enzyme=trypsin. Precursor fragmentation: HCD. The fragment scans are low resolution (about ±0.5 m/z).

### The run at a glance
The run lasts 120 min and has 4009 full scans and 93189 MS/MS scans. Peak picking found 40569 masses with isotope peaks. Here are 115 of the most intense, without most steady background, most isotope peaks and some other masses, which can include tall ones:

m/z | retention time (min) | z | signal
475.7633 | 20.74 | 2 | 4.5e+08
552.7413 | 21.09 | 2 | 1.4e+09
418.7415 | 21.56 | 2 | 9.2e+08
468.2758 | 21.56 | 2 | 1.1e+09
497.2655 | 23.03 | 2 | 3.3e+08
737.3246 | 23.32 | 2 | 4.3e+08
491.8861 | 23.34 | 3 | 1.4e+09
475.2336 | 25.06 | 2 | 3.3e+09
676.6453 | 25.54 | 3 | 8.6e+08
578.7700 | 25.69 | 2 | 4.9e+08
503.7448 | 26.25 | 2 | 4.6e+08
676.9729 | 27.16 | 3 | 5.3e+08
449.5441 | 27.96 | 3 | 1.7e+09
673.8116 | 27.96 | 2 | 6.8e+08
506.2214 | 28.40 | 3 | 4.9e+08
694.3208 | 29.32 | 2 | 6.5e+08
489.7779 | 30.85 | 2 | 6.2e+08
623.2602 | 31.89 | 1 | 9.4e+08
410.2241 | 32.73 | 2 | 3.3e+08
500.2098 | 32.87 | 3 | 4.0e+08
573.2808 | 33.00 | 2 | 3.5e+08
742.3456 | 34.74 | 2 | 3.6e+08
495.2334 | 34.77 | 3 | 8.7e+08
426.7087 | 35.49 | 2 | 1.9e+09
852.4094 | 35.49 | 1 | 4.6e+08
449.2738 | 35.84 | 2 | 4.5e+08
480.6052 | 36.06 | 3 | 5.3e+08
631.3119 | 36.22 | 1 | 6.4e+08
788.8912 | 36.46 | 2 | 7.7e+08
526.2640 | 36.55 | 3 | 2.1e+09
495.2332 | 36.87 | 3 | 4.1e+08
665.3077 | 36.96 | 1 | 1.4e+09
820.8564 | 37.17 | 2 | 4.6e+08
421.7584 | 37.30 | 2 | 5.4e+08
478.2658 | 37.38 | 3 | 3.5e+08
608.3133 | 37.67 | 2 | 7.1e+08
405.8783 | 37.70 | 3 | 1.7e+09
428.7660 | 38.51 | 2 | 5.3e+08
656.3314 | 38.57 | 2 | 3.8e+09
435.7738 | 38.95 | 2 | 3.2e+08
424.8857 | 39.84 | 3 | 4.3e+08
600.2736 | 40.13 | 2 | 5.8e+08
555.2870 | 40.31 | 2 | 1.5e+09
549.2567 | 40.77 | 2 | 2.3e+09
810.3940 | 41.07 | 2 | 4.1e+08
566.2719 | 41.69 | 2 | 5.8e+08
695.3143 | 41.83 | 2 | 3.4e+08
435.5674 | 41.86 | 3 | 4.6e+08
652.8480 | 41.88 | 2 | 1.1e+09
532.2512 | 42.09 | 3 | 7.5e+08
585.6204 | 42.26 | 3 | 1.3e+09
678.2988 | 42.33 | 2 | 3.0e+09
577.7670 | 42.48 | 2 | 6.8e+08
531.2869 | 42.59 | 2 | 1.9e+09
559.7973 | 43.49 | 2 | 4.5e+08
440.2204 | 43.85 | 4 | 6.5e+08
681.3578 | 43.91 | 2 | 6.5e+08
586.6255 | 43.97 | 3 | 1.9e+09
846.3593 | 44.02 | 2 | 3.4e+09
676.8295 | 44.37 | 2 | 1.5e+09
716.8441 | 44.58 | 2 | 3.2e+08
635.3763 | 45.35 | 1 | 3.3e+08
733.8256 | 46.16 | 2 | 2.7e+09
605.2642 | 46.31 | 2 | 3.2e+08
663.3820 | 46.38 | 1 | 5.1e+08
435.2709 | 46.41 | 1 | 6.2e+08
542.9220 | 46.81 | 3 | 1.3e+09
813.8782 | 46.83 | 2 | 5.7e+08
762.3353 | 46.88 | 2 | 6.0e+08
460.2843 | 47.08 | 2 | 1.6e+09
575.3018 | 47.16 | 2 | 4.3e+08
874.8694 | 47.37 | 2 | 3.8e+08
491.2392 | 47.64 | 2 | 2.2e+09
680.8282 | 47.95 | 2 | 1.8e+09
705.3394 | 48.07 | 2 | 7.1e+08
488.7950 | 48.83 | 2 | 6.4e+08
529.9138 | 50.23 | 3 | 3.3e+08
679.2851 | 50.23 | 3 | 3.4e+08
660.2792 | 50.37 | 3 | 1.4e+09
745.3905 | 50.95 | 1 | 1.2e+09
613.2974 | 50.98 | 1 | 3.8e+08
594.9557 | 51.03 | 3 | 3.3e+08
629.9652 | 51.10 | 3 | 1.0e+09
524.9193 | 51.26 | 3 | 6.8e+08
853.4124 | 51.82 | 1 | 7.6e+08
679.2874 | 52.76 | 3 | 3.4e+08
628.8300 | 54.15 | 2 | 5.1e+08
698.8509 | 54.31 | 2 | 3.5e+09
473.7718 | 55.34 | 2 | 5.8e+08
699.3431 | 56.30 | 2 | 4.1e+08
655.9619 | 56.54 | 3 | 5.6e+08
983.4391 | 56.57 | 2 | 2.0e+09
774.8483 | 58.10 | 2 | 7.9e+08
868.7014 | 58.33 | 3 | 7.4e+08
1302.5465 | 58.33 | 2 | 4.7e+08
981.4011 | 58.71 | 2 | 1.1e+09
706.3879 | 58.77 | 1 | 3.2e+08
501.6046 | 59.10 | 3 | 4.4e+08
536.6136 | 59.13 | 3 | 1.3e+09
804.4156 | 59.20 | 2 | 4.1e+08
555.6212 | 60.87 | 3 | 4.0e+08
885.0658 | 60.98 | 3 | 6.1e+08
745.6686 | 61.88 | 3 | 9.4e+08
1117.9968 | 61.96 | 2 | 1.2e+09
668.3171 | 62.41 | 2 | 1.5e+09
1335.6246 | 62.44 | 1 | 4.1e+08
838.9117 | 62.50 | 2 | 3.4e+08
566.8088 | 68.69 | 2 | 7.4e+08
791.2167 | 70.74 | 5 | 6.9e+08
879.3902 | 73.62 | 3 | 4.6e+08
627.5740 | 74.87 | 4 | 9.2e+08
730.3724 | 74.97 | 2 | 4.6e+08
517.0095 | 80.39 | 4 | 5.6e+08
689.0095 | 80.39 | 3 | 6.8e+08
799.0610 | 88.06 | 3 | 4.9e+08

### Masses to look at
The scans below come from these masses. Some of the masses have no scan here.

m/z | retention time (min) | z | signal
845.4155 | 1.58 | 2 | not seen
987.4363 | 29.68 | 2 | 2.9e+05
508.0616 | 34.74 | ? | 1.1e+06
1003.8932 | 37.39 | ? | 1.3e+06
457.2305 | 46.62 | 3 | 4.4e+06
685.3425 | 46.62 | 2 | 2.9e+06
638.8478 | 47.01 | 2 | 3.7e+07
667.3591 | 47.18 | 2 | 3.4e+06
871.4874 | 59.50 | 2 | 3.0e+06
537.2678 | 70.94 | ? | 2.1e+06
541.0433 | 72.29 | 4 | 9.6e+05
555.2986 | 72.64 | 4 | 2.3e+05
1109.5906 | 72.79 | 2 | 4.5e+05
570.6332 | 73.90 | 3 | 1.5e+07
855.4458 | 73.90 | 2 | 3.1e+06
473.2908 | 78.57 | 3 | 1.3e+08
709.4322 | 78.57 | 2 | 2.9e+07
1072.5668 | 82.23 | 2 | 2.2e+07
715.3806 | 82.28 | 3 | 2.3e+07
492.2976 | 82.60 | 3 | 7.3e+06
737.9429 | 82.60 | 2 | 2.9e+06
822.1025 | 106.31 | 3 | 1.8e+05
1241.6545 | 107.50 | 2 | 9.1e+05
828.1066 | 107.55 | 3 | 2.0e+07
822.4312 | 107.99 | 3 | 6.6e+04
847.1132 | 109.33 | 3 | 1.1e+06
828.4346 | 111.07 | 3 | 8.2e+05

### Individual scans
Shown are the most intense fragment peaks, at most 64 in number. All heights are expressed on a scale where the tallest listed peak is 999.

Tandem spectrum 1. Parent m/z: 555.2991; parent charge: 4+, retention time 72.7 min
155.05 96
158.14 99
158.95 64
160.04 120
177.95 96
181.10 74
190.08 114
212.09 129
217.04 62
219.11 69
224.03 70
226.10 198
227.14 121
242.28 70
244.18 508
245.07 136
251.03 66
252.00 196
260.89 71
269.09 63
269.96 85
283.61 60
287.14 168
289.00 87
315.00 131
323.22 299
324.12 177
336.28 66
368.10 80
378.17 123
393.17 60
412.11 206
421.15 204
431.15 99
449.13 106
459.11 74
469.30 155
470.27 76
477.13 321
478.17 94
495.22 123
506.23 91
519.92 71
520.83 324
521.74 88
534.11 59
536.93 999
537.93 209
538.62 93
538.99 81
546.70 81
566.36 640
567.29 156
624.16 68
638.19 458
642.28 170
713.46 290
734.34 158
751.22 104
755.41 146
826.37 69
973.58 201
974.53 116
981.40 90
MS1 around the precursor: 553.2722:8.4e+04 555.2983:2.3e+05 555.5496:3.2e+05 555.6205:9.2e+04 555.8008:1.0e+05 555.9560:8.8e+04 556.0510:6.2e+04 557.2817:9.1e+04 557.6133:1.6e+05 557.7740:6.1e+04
Assignments:
y(2) +PK 244.18
y(4) +PK 469.30
y(5) +P 566.36
y(5)++ 283.61
y(6) +F 713.46
y(8) +FI 973.58
y(9)++ +V 536.93
b(2) +[Carbamidomethyl]-C[Carbamidomethyl]P 315.00
b(3) +P 412.11
b(5) +PE 638.19
b(6) +L 751.22
a(1) 190.08
a(2) 287.14
y(14)++ or b(6)-NH3 734.34
y(5) isotope 567.29
y(8) isotope 974.53
Potential peptides:
1. [Carbamidomethyl]-C[Carbamidomethyl]PPPELPGGPSVFIFPPKPK	70%

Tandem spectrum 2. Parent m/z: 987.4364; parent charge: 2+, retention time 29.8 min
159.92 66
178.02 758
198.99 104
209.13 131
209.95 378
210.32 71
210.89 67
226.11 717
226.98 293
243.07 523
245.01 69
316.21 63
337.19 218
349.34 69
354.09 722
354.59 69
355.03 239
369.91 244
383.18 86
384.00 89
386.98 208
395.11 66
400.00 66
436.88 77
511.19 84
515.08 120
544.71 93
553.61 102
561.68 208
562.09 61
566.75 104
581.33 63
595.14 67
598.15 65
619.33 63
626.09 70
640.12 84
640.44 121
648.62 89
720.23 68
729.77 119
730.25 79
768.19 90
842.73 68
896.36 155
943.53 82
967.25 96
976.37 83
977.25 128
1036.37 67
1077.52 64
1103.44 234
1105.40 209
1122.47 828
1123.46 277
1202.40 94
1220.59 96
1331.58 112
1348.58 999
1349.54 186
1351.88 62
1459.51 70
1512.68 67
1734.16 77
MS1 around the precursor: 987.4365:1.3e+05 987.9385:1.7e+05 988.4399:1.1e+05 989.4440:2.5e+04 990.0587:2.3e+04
Assignments:
y(3) +HVK 383.18
y(4) +Q 511.19
y(5) +E 640.44
y(6) +Q 768.19
y(7) +Q 896.36
y(9) +PE 1122.47
y(9)++ 561.68
y(11) +PE 1348.58
y(12) +Q[Ammonia-loss] 1459.51
y(12)++ 730.25
y(14)++ +PQ 842.73
b(3) +C[Carbamidomethyl]EP 386.98
b(4) +Q 515.08
b(5) +Q[Ammonia-loss] 626.09
y(9)-NH3 1105.40
y(11)-NH3 1331.58
a(5) 598.15
y(9) isotope 1123.46
y(11) isotope 1349.54
Potential peptides:
1. C[Carbamidomethyl]EPQQ[Ammonia-loss]PEPEQQEQHVK	70%

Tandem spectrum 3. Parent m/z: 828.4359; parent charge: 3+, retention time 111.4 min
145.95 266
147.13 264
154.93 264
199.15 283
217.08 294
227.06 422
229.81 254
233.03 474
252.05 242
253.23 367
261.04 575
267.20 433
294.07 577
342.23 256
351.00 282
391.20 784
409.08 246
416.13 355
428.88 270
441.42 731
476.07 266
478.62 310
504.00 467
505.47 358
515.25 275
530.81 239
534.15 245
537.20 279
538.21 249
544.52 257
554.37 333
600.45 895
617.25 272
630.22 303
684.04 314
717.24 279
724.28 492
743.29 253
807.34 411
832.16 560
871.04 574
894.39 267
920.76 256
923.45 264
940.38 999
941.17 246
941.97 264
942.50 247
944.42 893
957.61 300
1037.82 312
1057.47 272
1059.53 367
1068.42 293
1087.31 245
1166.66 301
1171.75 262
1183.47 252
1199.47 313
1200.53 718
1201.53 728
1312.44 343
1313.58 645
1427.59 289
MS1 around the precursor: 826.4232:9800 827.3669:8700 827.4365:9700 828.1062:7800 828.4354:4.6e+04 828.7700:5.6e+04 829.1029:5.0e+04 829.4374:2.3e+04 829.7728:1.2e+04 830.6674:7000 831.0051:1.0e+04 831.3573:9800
Assignments:
y(2) +FK 294.07
y(3) +F 441.42
y(4) +I 554.37
y(5) +Y 717.24
y(6)++ +N 416.13
y(7) +L 944.42
y(8) +L 1057.47
y(13)++ 807.34
y(14)++ +Q 871.04
b(2) +LF 261.04
b(6) 743.29
b(10) 1200.53
b(11) +L 1313.58
y(4)-NH3 537.20
b(9)-NH3 1068.42
b(10)-NH3 1183.47
a(2) 233.03
Potential peptides:
1. LFN[Deamidated]DHDQLTDLILLNYIFFK	90%
2. LFNDHDQ[Deamidated]LTDLILLNYIFFK	5%
Same sequence; the site is what is uncertain.

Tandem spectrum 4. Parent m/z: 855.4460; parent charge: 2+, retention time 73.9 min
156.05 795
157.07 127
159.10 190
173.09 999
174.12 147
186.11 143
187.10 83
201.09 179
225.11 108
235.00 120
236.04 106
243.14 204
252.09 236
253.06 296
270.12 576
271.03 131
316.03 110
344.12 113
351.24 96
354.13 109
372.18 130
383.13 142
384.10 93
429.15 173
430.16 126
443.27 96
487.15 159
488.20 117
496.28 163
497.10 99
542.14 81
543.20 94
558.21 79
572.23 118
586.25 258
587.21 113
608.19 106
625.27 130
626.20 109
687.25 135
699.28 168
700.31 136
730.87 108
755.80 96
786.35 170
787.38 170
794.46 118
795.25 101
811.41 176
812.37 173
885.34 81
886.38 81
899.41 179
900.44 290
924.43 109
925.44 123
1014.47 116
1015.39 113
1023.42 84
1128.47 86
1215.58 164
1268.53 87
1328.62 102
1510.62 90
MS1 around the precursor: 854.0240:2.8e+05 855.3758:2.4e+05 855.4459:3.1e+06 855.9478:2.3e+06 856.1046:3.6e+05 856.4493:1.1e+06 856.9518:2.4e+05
Assignments:
y(1) +H 156.05
y(2) +N 270.12
y(3) +L 383.13
y(4) +L 496.28
y(5) +E 625.27
y(6) +W 811.41
y(7) +I 924.43
y(8) +V 1023.42
b(2) +TV 201.09
b(5) +GGK 443.27
b(6) +E 572.23
b(7) +D 687.25
b(7)++ 344.12
b(8) +V 786.35
b(9) +I 899.41
y(2)-H2O 252.09
y(2)-NH3 253.06
a(2) 173.09
W immonium 159.10
Potential peptides:
1. TVGGKEDVIWELLNH	99%

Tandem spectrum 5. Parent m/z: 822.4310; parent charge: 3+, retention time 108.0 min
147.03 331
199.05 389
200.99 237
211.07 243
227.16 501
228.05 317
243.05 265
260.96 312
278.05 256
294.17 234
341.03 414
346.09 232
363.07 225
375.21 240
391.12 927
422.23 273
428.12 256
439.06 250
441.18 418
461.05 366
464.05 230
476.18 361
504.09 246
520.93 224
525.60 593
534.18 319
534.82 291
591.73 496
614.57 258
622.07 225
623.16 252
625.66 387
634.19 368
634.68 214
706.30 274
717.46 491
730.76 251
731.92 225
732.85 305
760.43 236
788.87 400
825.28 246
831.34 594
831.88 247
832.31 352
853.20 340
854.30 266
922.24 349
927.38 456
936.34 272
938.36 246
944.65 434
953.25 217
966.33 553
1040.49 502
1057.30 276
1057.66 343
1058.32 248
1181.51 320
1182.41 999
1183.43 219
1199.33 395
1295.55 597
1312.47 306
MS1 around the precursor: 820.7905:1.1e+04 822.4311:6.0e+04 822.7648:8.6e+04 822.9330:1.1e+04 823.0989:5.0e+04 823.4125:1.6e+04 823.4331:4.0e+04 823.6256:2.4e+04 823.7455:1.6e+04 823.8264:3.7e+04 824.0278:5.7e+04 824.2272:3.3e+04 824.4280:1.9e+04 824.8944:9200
Assignments: no ion series assigned
Potential peptides: no confident match

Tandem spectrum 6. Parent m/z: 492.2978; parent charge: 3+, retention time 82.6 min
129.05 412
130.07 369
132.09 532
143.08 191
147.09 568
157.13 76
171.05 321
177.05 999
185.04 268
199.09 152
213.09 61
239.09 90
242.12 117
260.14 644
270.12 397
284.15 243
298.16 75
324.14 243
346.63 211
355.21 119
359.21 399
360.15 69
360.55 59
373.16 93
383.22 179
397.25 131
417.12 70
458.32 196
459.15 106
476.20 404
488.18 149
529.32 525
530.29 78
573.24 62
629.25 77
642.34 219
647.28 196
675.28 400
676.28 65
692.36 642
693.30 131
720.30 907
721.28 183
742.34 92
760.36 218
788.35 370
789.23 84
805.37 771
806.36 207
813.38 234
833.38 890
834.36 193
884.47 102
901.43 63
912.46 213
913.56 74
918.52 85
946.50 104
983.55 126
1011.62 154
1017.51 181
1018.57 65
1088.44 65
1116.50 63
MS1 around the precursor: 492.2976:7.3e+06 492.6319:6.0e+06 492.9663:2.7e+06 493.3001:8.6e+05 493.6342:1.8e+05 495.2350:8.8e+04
Assignments:
y(1) +K 147.09
y(2) +L 260.14
y(3) +V 359.21
y(4) +V 458.32
y(5) +A 529.32
y(6) +I 642.34
b(3) +[Carbamidomethyl]-FDR 476.20
b(3)++ 239.09
b(4) +P 573.24
b(5) +F 720.30
b(5)++ 360.55
b(6) +L 833.38
b(6)++ 417.12
b(7) +I 946.50
b(8) +A 1017.51
b(9) +V 1116.50
y(1)-H2O 129.05
y(2)-H2O 242.12
a(1) 177.05
y(3) isotope 360.15
y(5) isotope 530.29
b(5) isotope 721.28
b(6) isotope 834.36
b(8) isotope 1018.57
Potential peptides:
1. [Carbamidomethyl]-FDRPFLIAVVLK	70%

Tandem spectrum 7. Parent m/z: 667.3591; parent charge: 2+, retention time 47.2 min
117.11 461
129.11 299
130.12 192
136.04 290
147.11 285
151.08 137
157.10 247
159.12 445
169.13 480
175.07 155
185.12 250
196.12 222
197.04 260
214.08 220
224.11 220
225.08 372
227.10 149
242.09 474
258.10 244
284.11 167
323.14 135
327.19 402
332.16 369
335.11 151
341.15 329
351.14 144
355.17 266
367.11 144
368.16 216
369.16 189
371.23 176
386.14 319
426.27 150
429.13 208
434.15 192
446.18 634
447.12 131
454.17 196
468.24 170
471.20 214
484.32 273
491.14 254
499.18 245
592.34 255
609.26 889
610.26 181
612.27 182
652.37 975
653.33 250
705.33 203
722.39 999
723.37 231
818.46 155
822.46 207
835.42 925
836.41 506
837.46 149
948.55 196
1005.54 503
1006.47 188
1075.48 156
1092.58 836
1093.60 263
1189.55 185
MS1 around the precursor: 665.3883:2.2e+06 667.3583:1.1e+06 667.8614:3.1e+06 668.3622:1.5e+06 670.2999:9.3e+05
Assignments:
y(1) +K 147.11
y(3) +GQ 332.16
y(4) +N 446.18
y(5) +Y 609.26
y(6) +L 722.39
y(7) +L 835.42
y(8) +L 948.55
y(9) +G 1005.54
y(10) +S 1092.58
y(11) +P 1189.55
b(2) +[Carbamidomethyl]-SP 242.09
b(4) +SG 386.14
b(5) +L 499.18
b(6) +L 612.27
y(1)-H2O 129.11
y(2)-NH3 258.10
y(4)-NH3 429.13
y(6)-NH3 705.33
y(7)-NH3 818.46
b(2)-H2O 224.11
b(4)-H2O 368.16
a(1) 117.11
a(2) 214.08
a(5) 471.20
Y immonium 136.04
y(4) isotope 447.12
y(5) isotope 610.26
y(6) isotope 723.37
y(7) isotope 836.41
y(9) isotope 1006.47
y(10) isotope 1093.60
Potential peptides:
1. [Carbamidomethyl]-SPSGLLLYNGQK	55%

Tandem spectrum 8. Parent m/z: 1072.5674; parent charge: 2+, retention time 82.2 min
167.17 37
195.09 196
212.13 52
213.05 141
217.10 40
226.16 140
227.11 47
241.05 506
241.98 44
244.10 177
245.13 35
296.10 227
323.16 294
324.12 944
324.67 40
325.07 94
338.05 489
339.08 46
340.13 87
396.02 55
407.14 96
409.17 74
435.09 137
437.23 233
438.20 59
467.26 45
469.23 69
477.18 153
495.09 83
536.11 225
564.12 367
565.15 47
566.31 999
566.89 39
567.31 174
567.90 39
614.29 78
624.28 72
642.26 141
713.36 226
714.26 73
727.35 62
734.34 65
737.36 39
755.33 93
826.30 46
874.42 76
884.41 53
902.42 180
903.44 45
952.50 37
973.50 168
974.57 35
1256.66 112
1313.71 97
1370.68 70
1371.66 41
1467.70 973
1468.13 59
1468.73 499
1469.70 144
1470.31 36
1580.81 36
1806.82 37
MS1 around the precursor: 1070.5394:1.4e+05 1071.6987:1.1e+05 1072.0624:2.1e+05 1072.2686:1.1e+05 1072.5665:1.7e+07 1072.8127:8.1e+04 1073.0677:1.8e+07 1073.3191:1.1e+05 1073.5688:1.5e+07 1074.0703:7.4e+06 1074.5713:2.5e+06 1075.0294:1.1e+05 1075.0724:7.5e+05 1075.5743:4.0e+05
Assignments:
y(2) +PK 244.10
y(4) +PK 469.23
y(5) +P 566.31
y(6) +F 713.36
y(8) +FI 973.50
y(11) +PSV 1256.66
y(12) +G 1313.71
y(13) +G 1370.68
y(14) +P 1467.70
y(14)++ 734.34
y(15) +L 1580.81
y(17) +PE 1806.82
y(18)++ +P 952.50
b(2) +C[Pyro-carbamidomethyl]P 241.05
b(3) +P 338.05
b(4) +P 435.09
b(5) +E 564.12
y(2)-H2O 226.16
a(2) 213.05
a(4) 407.14
a(5) 536.11
b(5) isotope 565.15
y(6) isotope 714.26
y(8) isotope 974.57
y(13) isotope 1371.66
Potential peptides:
1. C[Pyro-carbamidomethyl]PPPELPGGPSVFIFPPKPK	75%

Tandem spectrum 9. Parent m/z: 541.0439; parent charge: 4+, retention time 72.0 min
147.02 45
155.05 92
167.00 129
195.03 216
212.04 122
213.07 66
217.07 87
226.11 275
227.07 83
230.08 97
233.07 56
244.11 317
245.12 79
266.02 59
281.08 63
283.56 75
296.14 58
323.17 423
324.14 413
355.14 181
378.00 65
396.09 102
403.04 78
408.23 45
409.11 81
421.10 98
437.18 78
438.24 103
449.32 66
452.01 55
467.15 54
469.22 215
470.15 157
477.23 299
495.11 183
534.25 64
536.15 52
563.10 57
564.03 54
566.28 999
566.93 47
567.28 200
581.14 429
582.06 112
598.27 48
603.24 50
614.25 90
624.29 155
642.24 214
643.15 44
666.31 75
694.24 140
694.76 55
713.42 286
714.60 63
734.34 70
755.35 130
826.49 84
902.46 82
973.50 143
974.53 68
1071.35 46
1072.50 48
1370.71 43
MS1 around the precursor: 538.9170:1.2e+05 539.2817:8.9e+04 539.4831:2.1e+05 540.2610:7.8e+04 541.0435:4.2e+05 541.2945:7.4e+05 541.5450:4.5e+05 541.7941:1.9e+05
Assignments:
y(1) +K 147.02
y(2) +P 244.11
y(4) +PK 469.22
y(5) +P 566.28
y(5)++ 283.56
y(6) +F 713.42
y(7) +I 826.49
y(8) +F 973.50
y(9) +V 1072.50
y(13) 1370.71
y(14)++ +P 734.34
b(5) 581.14
b(6) +L 694.24
b(7)++ +P 396.09
y(2)-H2O 226.11
b(5)-H2O 563.10
b(11)-H2O 1071.35
a(2) 230.08
a(6) 666.31
b(3) or y(3)-NH3 355.14
b(5) isotope 582.06
y(6) isotope 714.60
y(8) isotope 974.53
Potential peptides:
1. C[Carbamidomethyl]PPPELPGGPSVFIFPPKPK	99%

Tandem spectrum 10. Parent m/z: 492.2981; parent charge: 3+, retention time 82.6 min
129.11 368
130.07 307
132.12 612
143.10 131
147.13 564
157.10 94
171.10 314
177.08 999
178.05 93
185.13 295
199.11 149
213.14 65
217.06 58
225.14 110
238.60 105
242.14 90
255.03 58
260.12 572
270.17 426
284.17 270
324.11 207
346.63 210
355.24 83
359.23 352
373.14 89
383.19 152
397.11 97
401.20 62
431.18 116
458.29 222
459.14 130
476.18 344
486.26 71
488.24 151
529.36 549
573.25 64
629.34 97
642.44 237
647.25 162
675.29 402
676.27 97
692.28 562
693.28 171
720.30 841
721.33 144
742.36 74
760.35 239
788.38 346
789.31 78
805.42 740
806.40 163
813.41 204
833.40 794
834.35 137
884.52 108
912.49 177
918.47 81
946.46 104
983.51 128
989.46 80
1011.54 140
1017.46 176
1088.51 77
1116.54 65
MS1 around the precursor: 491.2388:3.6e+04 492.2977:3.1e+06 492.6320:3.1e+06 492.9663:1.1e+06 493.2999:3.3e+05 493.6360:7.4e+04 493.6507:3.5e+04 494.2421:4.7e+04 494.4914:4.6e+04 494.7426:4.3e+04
Assignments:
y(1) +K 147.13
y(2) +L 260.12
y(3) +V 359.23
y(4) +V 458.29
y(5) +A 529.36
y(6) +I 642.44
b(3) +[Carbamidomethyl]-FDR 476.18
b(3)++ 238.60
b(4) +P 573.25
b(5) +F 720.30
b(6) +L 833.40
b(7) +I 946.46
b(8) +A 1017.46
b(9) +V 1116.54
y(1)-H2O 129.11
y(2)-H2O 242.14
a(1) 177.08
a(5) 692.28
p-H2O+++ 486.26
b(5) isotope 721.33
b(6) isotope 834.35
Potential peptides:
1. [Carbamidomethyl]-FDRPFLIAVVLK	70%

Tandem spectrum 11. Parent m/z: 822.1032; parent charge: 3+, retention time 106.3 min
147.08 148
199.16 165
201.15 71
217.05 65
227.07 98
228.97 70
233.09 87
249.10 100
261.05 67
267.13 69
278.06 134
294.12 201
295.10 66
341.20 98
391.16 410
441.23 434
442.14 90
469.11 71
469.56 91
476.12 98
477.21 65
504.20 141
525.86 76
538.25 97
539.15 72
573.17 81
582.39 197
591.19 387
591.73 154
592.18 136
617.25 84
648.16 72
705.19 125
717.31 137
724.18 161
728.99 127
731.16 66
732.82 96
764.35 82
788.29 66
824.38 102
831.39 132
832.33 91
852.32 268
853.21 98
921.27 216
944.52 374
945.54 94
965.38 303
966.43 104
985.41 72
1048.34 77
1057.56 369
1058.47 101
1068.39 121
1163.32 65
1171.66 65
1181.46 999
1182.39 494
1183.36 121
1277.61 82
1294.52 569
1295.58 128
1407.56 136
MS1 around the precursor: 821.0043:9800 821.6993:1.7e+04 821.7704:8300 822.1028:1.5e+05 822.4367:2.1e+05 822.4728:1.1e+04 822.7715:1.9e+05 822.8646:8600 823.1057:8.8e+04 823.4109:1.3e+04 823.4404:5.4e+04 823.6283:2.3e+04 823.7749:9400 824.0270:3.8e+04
Compared with scan 3, this peptide measures about 19.00 Da lighter. The peaks in common include scan 3's b(2), y(2), y(3), y(5), y(7) and y(8). Moved by the same mass: that scan's b(6) to 724.18, b(10) to 1181.46, b(11) to 1294.52.
Assignments:
y(1) +K 147.08
y(2) +F 294.12
y(3) +F 441.23
y(5) +YI 717.31
y(6) +N 831.39
y(7) +L 944.52
y(8) +L 1057.56
b(2) +LF 261.05
b(6) 724.18
b(7) +Q 852.32
b(8) +L 965.38
b(10) +TD 1181.46
b(10)++ 591.73
b(11) +L 1294.52
b(11)++ 648.16
b(12) +I 1407.56
b(9)-H2O 1048.34
b(10)-H2O++ 582.39
a(2) 233.09
y(3) isotope 442.14
y(6) isotope 832.33
b(7) isotope 853.21
y(7) isotope 945.54
b(8) isotope 966.43
y(8) isotope 1058.47
b(10) isotope 1182.39
b(11) isotope 1295.58
Potential peptides:
1. LFND[Dehydrated]HDQLTDLILLNYIFFK	50%
2. LFNDHD[Dehydrated]QLTDLILLNYIFFK	35%
Same sequence; the site is what is uncertain.

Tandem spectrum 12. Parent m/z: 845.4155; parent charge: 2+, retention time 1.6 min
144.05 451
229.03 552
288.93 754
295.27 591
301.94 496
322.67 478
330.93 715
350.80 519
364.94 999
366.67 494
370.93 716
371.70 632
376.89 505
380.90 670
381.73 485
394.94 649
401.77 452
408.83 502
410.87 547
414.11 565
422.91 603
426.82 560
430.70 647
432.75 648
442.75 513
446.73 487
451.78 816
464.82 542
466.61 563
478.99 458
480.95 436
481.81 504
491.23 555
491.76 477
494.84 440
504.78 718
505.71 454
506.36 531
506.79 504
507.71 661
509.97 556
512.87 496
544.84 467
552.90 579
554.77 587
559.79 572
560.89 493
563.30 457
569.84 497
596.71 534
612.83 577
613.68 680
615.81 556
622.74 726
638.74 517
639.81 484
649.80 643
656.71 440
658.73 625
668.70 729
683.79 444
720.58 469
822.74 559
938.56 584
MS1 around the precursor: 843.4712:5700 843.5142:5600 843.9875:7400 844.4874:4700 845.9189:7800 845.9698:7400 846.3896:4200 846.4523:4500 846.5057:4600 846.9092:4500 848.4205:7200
Assignments: no ion series assigned
Potential peptides: none found

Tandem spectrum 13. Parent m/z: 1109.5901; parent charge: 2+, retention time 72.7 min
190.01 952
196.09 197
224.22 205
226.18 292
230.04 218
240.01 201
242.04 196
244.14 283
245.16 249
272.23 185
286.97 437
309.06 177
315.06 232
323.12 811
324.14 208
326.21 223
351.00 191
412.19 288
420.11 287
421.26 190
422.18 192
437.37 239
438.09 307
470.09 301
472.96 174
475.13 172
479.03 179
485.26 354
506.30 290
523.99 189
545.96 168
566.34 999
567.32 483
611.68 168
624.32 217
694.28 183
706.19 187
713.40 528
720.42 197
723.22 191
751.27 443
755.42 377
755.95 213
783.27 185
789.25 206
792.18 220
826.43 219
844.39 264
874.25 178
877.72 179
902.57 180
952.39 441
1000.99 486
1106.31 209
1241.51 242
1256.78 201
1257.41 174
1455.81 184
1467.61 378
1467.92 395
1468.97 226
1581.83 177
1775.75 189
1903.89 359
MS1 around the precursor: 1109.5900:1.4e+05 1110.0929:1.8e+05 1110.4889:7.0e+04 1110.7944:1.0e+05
Assignments:
y(2) +PK 244.14
y(5) +PPK 566.34
y(6) +F 713.40
y(7) +I 826.43
y(11) 1256.78
y(14) +PGG 1467.92
y(18) 1903.89
y(18)++ 952.39
y(19)++ +P 1000.99
b(2) +[Carbamidomethyl]-C[Carbamidomethyl]P 315.06
b(3) +P 412.19
b(6) +PEL 751.27
y(2)-H2O 226.18
a(1) 190.01
a(2) 286.97
a(6) 723.22
y(5) isotope 567.32
y(14) isotope 1468.97
Potential peptides:
1. [Carbamidomethyl]-C[Carbamidomethyl]PPPELPGGPSVFIFPPKPK	40%

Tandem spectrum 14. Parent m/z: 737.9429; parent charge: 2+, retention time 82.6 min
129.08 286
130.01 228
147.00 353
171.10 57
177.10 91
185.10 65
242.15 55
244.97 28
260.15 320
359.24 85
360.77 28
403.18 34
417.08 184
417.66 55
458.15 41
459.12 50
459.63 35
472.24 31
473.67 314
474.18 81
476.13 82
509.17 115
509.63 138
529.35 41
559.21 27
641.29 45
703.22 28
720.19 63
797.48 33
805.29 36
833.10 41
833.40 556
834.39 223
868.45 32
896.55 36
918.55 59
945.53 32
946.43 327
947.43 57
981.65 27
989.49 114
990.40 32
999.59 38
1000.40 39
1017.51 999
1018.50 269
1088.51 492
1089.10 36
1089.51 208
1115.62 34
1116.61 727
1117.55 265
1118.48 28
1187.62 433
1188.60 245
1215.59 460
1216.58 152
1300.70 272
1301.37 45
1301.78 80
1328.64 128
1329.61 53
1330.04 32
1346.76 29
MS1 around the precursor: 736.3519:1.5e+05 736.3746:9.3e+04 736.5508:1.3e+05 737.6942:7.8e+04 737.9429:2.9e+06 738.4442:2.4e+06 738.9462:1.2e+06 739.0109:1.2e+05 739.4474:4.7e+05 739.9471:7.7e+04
Assignments:
y(1) +K 147.00
y(2) +L 260.15
y(3) +V 359.24
y(5) +AV 529.35
y(9) 999.59
b(3) +[Carbamidomethyl]-FDR 476.13
b(5) +PF 720.19
b(6) +L 833.40
b(6)++ 417.08
b(7) +I 946.43
b(7)++ 473.67
b(8) +A 1017.51
b(8)++ 509.17
b(9) +V 1116.61
b(10) +V 1215.59
b(11) +L 1328.64
y(1)-H2O 129.08
y(2)-H2O 242.15
y(9)-H2O 981.65
b(3)-H2O 458.15
b(3)-NH3 459.12
b(5)-NH3 703.22
b(8)-NH3 1000.40
a(1) 177.10
a(6) 805.29
a(7) 918.55
a(8) 989.49
a(10) 1187.62
a(11) 1300.70
b(6) isotope 834.39
b(7) isotope 947.43
b(8) isotope 1018.50
b(9) isotope 1117.55
b(10) isotope 1216.58
b(11) isotope 1329.61
Potential peptides:
1. [Carbamidomethyl]-FDRPFLIAVVLK	50%
2. FD[Carbamidomethyl]RPFLIAVVLK	10%
Same sequence; the site is what is uncertain.

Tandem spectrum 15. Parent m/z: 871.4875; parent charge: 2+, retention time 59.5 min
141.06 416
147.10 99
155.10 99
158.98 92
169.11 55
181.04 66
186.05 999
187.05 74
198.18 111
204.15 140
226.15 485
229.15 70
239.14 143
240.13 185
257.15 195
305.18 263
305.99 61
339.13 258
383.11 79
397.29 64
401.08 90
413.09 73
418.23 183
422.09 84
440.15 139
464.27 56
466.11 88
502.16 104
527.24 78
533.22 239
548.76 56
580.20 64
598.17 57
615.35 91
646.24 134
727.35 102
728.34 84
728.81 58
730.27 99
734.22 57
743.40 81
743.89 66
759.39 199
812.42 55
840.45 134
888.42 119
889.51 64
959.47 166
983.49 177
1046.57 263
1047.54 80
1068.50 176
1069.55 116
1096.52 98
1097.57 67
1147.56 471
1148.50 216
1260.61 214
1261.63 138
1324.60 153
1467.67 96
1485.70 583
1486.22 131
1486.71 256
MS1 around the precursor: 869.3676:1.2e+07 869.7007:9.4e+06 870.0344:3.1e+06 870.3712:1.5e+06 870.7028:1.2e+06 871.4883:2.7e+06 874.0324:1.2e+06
Assignments:
y(1) +K 147.10
y(2) +G 204.15
y(3) +T 305.18
y(4) +L 418.23
y(5) +D 533.22
y(6) +I 646.24
y(7) +L 759.39
y(8) +E 888.42
y(9) +A 959.47
y(10) +S 1046.57
y(11) +T 1147.56
y(12) +L 1260.61
y(14) +PQ 1485.70
y(14)++ 743.40
b(1) +[Carbamidomethyl]-K 186.05
b(2) +A 257.15
b(9) 983.49
b(10) +L 1096.52
b(10)++ 548.76
b(12) +ID 1324.60
y(14)-H2O 1467.67
b(2)-H2O 239.14
b(2)-NH3 240.13
b(4)-H2O 464.27
a(2) 229.15
a(10) 1068.50
y(8) isotope 889.51
y(10) isotope 1047.54
b(10) isotope 1097.57
y(11) isotope 1148.50
y(12) isotope 1261.63
Potential peptides:
1. [Carbamidomethyl]-KAPQLTSAELIDLTGK	80%
2. K[Carbamidomethyl]APQLTSAELIDLTGK	10%
Same sequence; the site is what is uncertain.

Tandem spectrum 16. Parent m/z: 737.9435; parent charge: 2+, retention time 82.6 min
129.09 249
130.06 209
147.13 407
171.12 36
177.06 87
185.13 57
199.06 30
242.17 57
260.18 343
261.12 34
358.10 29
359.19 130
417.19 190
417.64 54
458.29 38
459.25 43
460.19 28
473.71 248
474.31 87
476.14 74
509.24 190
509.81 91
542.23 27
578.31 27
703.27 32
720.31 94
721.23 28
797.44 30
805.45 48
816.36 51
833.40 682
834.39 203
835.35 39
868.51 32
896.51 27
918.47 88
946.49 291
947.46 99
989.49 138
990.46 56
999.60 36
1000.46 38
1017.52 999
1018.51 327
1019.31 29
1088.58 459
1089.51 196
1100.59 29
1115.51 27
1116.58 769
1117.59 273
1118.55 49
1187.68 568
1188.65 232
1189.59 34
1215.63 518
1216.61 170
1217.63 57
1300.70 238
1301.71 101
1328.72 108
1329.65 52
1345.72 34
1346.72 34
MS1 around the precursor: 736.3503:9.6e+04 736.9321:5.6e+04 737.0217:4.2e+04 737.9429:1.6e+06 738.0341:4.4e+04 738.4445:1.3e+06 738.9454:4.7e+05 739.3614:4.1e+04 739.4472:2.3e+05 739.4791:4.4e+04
Assignments:
y(1) +K 147.13
y(2) +L 260.18
y(3) +V 359.19
y(4) +V 458.29
y(10)++ 578.31
b(3) +[Carbamidomethyl]-FDR 476.14
b(5) +PF 720.31
b(6) +L 833.40
b(6)++ 417.19
b(7) +I 946.49
b(7)++ 473.71
b(8) +A 1017.52
b(8)++ 509.24
b(9) +V 1116.58
b(10) +V 1215.63
b(11) +L 1328.72
y(1)-H2O 129.09
y(2)-H2O 242.17
b(3)-NH3 459.25
b(5)-NH3 703.27
b(6)-NH3 816.36
b(8)-NH3 1000.46
a(1) 177.06
a(6) 805.45
a(7) 918.47
a(8) 989.49
a(9) 1088.58
a(10) 1187.68
a(11) 1300.70
b(5) isotope 721.23
b(6) isotope 834.39
b(7) isotope 947.46
b(8) isotope 1018.51
b(9) isotope 1117.59
b(10) isotope 1216.61
b(11) isotope 1329.65
Potential peptides:
1. [Carbamidomethyl]-FDRPFLIAVVLK	55%
2. FD[Carbamidomethyl]RPFLIAVVLK	15%
Same sequence; the site is what is uncertain.

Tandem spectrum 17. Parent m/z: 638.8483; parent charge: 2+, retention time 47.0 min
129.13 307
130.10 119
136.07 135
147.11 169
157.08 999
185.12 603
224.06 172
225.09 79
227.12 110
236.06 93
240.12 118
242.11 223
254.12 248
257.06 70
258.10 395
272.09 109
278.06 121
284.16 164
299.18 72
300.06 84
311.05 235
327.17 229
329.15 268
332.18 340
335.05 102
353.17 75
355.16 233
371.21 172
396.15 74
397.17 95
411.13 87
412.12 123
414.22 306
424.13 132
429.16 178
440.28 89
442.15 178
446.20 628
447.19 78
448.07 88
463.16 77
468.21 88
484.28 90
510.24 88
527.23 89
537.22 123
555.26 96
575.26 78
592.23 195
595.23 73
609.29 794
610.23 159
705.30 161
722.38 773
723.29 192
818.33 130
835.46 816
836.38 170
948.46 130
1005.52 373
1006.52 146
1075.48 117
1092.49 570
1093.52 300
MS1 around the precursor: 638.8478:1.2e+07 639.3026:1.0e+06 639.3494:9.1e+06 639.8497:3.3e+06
Assignments:
y(1) +K 147.11
y(3) +GQ 332.18
y(4) +N 446.20
y(5) +Y 609.29
y(6) +L 722.38
y(7) +L 835.46
y(8) +L 948.46
y(9) +G 1005.52
y(10) +S 1092.49
y(11)++ +P 595.23
b(2) +SP 185.12
b(3) +S 272.09
b(4) +G 329.15
b(5) +L 442.15
b(6) +L 555.26
y(1)-H2O 129.13
y(2)-H2O 257.06
y(2)-NH3 258.10
y(4)-NH3 429.16
y(5)-NH3 592.23
b(3)-H2O 254.12
b(4)-H2O 311.05
b(5)-H2O 424.13
b(6)-H2O 537.22
a(2) 157.08
a(5) 414.22
Y immonium 136.07
y(4) isotope 447.19
y(5) isotope 610.23
y(6) isotope 723.29
y(7) isotope 836.38
y(9) isotope 1006.52
y(10) isotope 1093.52
Potential peptides:
1. SPSGLLLYNGQK	99%

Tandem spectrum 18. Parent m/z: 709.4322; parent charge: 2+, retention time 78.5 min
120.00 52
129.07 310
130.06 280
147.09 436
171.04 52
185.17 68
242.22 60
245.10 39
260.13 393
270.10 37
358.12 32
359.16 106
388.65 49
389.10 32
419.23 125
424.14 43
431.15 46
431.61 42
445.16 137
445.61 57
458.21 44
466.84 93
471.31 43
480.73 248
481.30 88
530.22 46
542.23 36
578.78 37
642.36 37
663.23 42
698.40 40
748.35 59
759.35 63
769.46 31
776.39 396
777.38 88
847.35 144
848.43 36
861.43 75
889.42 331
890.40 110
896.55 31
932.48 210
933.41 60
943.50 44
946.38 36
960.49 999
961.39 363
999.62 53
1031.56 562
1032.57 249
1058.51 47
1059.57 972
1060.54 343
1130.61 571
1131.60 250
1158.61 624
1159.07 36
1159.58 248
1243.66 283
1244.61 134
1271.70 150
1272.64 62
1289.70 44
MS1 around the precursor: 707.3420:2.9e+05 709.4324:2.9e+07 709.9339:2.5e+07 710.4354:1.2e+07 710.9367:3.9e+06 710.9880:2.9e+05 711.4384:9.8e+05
Assignments:
y(1) +K 147.09
y(2) +L 260.13
y(3) +V 359.16
y(4) +V 458.21
y(6) +IA 642.36
y(9) +PFL 999.62
b(3) +FDR 419.23
b(5) +PF 663.23
b(6) +L 776.39
b(6)++ 388.65
b(7) +I 889.42
b(7)++ 445.16
b(8) +A 960.49
b(8)++ 480.73
b(9) +V 1059.57
b(9)++ 530.22
b(10) +V 1158.61
b(11) +L 1271.70
y(1)-H2O 129.07
y(2)-H2O 242.22
b(2)-H2O 245.10
b(6)-NH3 759.35
b(8)-NH3 943.50
a(6) 748.35
a(7) 861.43
a(8) 932.48
a(11) 1243.66
b(6) isotope 777.38
b(7) isotope 890.40
b(8) isotope 961.39
b(9) isotope 1060.54
b(11) isotope 1272.64
Potential peptides:
1. FDRPFLIAVVLK	99%

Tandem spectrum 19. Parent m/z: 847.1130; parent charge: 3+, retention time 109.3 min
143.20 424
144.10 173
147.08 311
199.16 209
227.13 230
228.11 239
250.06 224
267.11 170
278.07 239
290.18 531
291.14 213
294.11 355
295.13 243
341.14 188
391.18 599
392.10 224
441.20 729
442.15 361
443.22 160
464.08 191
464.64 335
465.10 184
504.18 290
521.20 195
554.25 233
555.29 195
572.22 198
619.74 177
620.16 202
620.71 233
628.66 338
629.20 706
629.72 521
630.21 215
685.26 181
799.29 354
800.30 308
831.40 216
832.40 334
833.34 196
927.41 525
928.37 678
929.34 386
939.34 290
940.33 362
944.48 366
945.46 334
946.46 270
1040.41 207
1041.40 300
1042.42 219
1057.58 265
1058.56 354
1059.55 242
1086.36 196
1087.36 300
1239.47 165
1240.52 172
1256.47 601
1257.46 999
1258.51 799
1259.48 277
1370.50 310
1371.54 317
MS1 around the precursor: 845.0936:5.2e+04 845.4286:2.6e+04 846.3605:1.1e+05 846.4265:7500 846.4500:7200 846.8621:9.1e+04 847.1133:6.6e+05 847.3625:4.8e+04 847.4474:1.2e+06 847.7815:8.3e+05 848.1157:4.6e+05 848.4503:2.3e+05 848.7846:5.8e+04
Assignments:
y(1) +K 147.08
y(2) +F 294.11
y(3) +F 441.20
y(4) +I 554.25
y(6) +NY 831.40
y(7) +L 944.48
y(8) +L 1057.58
y(15)++ 928.37
b(6) 799.29
b(7) +Q 927.41
b(7)++ 464.64
b(8) +L 1040.41
b(8)++ 521.20
b(10) +TD 1256.47
b(10)++ 629.20
b(11)++ +L 685.26
b(10)-NH3 1239.47
b(10)-H2O++ 619.74
a(1) 143.20
a(2) 290.18
Potential peptides:
1. [Carbamidomethyl]-LFNDHDQLTDLILLNYIFFK	35%
2. LFNDH[Carbamidomethyl]DQLTDLILLNYIFFK	25%
3. LFND[Carbamidomethyl]HDQLTDLILLNYIFFK	10%
4. LFNDHD[Carbamidomethyl]QLTDLILLNYIFFK	5%
Same sequence; the site is what is uncertain.

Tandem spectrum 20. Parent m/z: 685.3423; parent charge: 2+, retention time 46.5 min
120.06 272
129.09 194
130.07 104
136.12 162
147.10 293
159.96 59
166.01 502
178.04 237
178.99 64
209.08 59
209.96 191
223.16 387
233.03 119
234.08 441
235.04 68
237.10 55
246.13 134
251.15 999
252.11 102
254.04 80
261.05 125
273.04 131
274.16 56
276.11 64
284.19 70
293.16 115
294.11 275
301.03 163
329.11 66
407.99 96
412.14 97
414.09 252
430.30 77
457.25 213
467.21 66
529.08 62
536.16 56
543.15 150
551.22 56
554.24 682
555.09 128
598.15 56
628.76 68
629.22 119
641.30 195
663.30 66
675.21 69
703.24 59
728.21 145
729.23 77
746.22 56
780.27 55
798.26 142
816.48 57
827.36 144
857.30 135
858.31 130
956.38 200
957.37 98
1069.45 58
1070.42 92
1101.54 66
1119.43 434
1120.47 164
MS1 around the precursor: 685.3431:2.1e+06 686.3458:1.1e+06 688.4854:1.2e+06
Assignments:
y(1) +K 147.10
y(2) +F 294.11
y(3) +Y 457.25
y(4) +P 554.24
y(5) +S 641.30
y(6) +S 728.21
y(7) +V 827.36
y(8) +E 956.38
y(9) +Y 1119.43
y(10)++ +H 629.22
b(2) +LH 251.15
b(3) +Y 414.09
b(4) +E 543.15
b(7) +VSS 816.48
y(1)-H2O 129.09
y(2)-H2O 276.11
y(4)-H2O 536.16
y(9)-H2O 1101.54
y(9)-H2O++ 551.22
b(2)-H2O 233.03
b(7)-H2O 798.26
a(2) 223.16
F immonium 120.06
Y immonium 136.12
y(4) isotope 555.09
y(8) isotope 957.37
y(9) isotope 1120.47
Potential peptides:
1. LHYEVSSPYFK	99%

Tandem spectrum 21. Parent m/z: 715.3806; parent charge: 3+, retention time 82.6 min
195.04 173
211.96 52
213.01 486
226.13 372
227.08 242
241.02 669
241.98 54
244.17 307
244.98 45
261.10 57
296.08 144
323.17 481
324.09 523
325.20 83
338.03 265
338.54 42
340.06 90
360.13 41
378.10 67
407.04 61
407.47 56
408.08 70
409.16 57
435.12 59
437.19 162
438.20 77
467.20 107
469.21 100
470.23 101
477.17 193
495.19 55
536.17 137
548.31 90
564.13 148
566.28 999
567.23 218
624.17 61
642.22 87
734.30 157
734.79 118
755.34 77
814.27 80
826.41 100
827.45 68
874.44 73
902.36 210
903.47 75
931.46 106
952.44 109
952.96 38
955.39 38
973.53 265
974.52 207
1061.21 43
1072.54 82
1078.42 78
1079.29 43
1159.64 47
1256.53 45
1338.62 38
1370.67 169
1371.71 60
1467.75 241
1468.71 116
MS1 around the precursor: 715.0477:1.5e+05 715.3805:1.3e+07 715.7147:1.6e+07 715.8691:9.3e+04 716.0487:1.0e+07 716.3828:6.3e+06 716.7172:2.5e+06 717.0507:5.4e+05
Compared with scan 9, this peptide measures about 17.03 Da lighter. Shared peaks include scan 9's y(2), y(4), y(5), y(7), y(8), y(9), y(13) and y(14)++. Moved by the same mass: that scan's b(5) to 564.13.
Assignments:
y(2) +PK 244.17
y(4) +PK 469.21
y(5) +P 566.28
y(7) +IF 826.41
y(8) +F 973.53
y(9) +V 1072.54
y(10) +S 1159.64
y(11) +P 1256.53
y(13) +GG 1370.67
y(14) +P 1467.75
y(14)++ 734.30
y(18)++ 952.44
b(2) +C[Pyro-carbamidomethyl]P 241.02
b(3) +P 338.03
b(4) +P 435.12
b(5) +E 564.13
y(2)-H2O 226.13
y(5)-H2O 548.31
b(8)-NH3 814.27
a(2) 213.01
a(5) 536.17
y(5) isotope 567.23
y(7) isotope 827.45
y(8) isotope 974.52
y(13) isotope 1371.71
y(14) isotope 1468.71
Potential peptides:
1. C[Pyro-carbamidomethyl]PPPELPGGPSVFIFPPKPK	75%

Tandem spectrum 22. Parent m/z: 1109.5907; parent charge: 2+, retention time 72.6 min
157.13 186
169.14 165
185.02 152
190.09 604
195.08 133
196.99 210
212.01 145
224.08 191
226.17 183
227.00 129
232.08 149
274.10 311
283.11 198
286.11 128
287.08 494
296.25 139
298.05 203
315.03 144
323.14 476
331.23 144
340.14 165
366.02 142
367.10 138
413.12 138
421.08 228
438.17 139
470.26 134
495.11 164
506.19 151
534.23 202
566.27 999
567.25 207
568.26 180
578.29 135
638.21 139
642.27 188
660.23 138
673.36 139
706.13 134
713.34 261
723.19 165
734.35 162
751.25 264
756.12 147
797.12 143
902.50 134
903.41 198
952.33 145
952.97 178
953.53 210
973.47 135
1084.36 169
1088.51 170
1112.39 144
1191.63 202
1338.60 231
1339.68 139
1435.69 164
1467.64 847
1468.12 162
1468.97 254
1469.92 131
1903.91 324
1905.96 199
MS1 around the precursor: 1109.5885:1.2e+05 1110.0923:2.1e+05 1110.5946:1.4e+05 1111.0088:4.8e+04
Assignments:
y(5) 566.27
y(6) +F 713.34
y(8) +FI 973.47
y(14) 1467.64
y(14)++ 734.35
y(18) 1903.91
y(18)++ 952.97
b(2) +[Carbamidomethyl]-C[Carbamidomethyl]P 315.03
b(5) +PPE 638.21
b(6) +L 751.25
y(2)-H2O 226.17
b(2)-NH3 298.05
a(1) 190.09
a(2) 287.08
a(6) 723.19
y(5) isotope 567.25
Potential peptides:
1. [Carbamidomethyl]-C[Carbamidomethyl]PPPELPGGPSVFIFPPKPK	35%

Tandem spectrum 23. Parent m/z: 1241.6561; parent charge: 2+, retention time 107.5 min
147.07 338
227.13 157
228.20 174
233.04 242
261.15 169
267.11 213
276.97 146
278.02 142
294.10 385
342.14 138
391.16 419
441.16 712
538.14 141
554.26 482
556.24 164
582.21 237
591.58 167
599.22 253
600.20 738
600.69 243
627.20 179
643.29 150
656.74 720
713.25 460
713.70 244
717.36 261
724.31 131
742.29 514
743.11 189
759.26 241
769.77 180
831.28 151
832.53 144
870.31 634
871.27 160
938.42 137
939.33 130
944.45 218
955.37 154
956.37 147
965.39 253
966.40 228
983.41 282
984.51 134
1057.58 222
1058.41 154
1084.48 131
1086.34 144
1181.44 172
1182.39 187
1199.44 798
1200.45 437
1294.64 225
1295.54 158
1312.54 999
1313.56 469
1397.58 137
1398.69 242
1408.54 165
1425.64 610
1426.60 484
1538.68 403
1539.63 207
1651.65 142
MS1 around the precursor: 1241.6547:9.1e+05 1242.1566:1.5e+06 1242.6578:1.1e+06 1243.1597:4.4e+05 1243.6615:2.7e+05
Compared with scan 3, the neutral mass is about 0.99 Da lighter. Shared peaks include that scan's b(2), y(2), y(3), y(4), y(5), y(7) and y(8).
Assignments:
y(1) +K 147.07
y(2) +F 294.10
y(3) +F 441.16
y(4) +I 554.26
y(5) +Y 717.36
y(6) +N 831.28
y(7) +L 944.45
y(8) +L 1057.58
y(11) +DLI 1398.69
b(2) +LF 261.15
b(5) +NDH 627.20
b(6) +D 742.29
b(7) +Q 870.31
b(8) +L 983.41
b(9) +T 1084.48
b(10) +D 1199.44
b(10)++ 600.20
b(11) +L 1312.54
b(11)++ 656.74
b(12) +I 1425.64
b(12)++ 713.25
b(13) +L 1538.68
b(14) +L 1651.65
b(6)-H2O 724.31
b(8)-H2O 965.39
b(10)-H2O 1181.44
b(10)-NH3 1182.39
b(11)-H2O 1294.64
b(12)-NH3 1408.54
a(2) 233.04
a(5) 599.22
a(8) 955.37
b(6) isotope 743.11
b(7) isotope 871.27
b(8) isotope 984.51
y(8) isotope 1058.41
b(10) isotope 1200.45
b(11) isotope 1313.56
b(12) isotope 1426.60
b(13) isotope 1539.63
Potential peptides:
1. LFNDHDQLTDLILLNYIFFK	99%

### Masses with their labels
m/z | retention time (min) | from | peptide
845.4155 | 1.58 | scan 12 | unknown
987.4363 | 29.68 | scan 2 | C[Carbamidomethyl]EPQQ[Ammonia-loss]PEPEQQEQHVK (uncertain)
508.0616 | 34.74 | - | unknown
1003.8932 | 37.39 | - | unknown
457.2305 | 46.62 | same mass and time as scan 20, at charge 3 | LHYEVSSPYFK
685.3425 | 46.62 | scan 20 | LHYEVSSPYFK
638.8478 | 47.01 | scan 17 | SPSGLLLYNGQK
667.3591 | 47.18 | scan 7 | [Carbamidomethyl]-SPSGLLLYNGQK (uncertain)
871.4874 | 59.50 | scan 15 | [Carbamidomethyl]-KAPQLTSAELIDLTGK (site uncertain)
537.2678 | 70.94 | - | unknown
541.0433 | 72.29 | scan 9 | C[Carbamidomethyl]PPPELPGGPSVFIFPPKPK
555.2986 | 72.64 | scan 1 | [Carbamidomethyl]-C[Carbamidomethyl]PPPELPGGPSVFIFPPKPK (uncertain)
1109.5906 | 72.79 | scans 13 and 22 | [Carbamidomethyl]-C[Carbamidomethyl]PPPELPGGPSVFIFPPKPK (only a guess)
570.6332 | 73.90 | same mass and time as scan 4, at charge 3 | TVGGKEDVIWELLNH
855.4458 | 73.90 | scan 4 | TVGGKEDVIWELLNH
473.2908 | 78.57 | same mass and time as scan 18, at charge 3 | FDRPFLIAVVLK
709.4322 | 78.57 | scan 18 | FDRPFLIAVVLK
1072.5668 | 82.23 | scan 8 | C[Pyro-carbamidomethyl]PPPELPGGPSVFIFPPKPK (uncertain)
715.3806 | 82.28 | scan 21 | C[Pyro-carbamidomethyl]PPPELPGGPSVFIFPPKPK (uncertain)
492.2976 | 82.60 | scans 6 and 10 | [Carbamidomethyl]-FDRPFLIAVVLK (uncertain)
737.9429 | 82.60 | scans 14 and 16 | [Carbamidomethyl]-FDRPFLIAVVLK (uncertain)
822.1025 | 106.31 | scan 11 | LFND[Dehydrated]HDQLTDLILLNYIFFK (site uncertain)
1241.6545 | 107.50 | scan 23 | LFNDHDQLTDLILLNYIFFK
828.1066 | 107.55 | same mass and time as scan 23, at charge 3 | LFNDHDQLTDLILLNYIFFK
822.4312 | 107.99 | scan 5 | unknown
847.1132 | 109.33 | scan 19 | [Carbamidomethyl]-LFNDHDQLTDLILLNYIFFK (only a guess)
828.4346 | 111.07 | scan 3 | LFN[Deamidated]DHDQLTDLILLNYIFFK (site uncertain)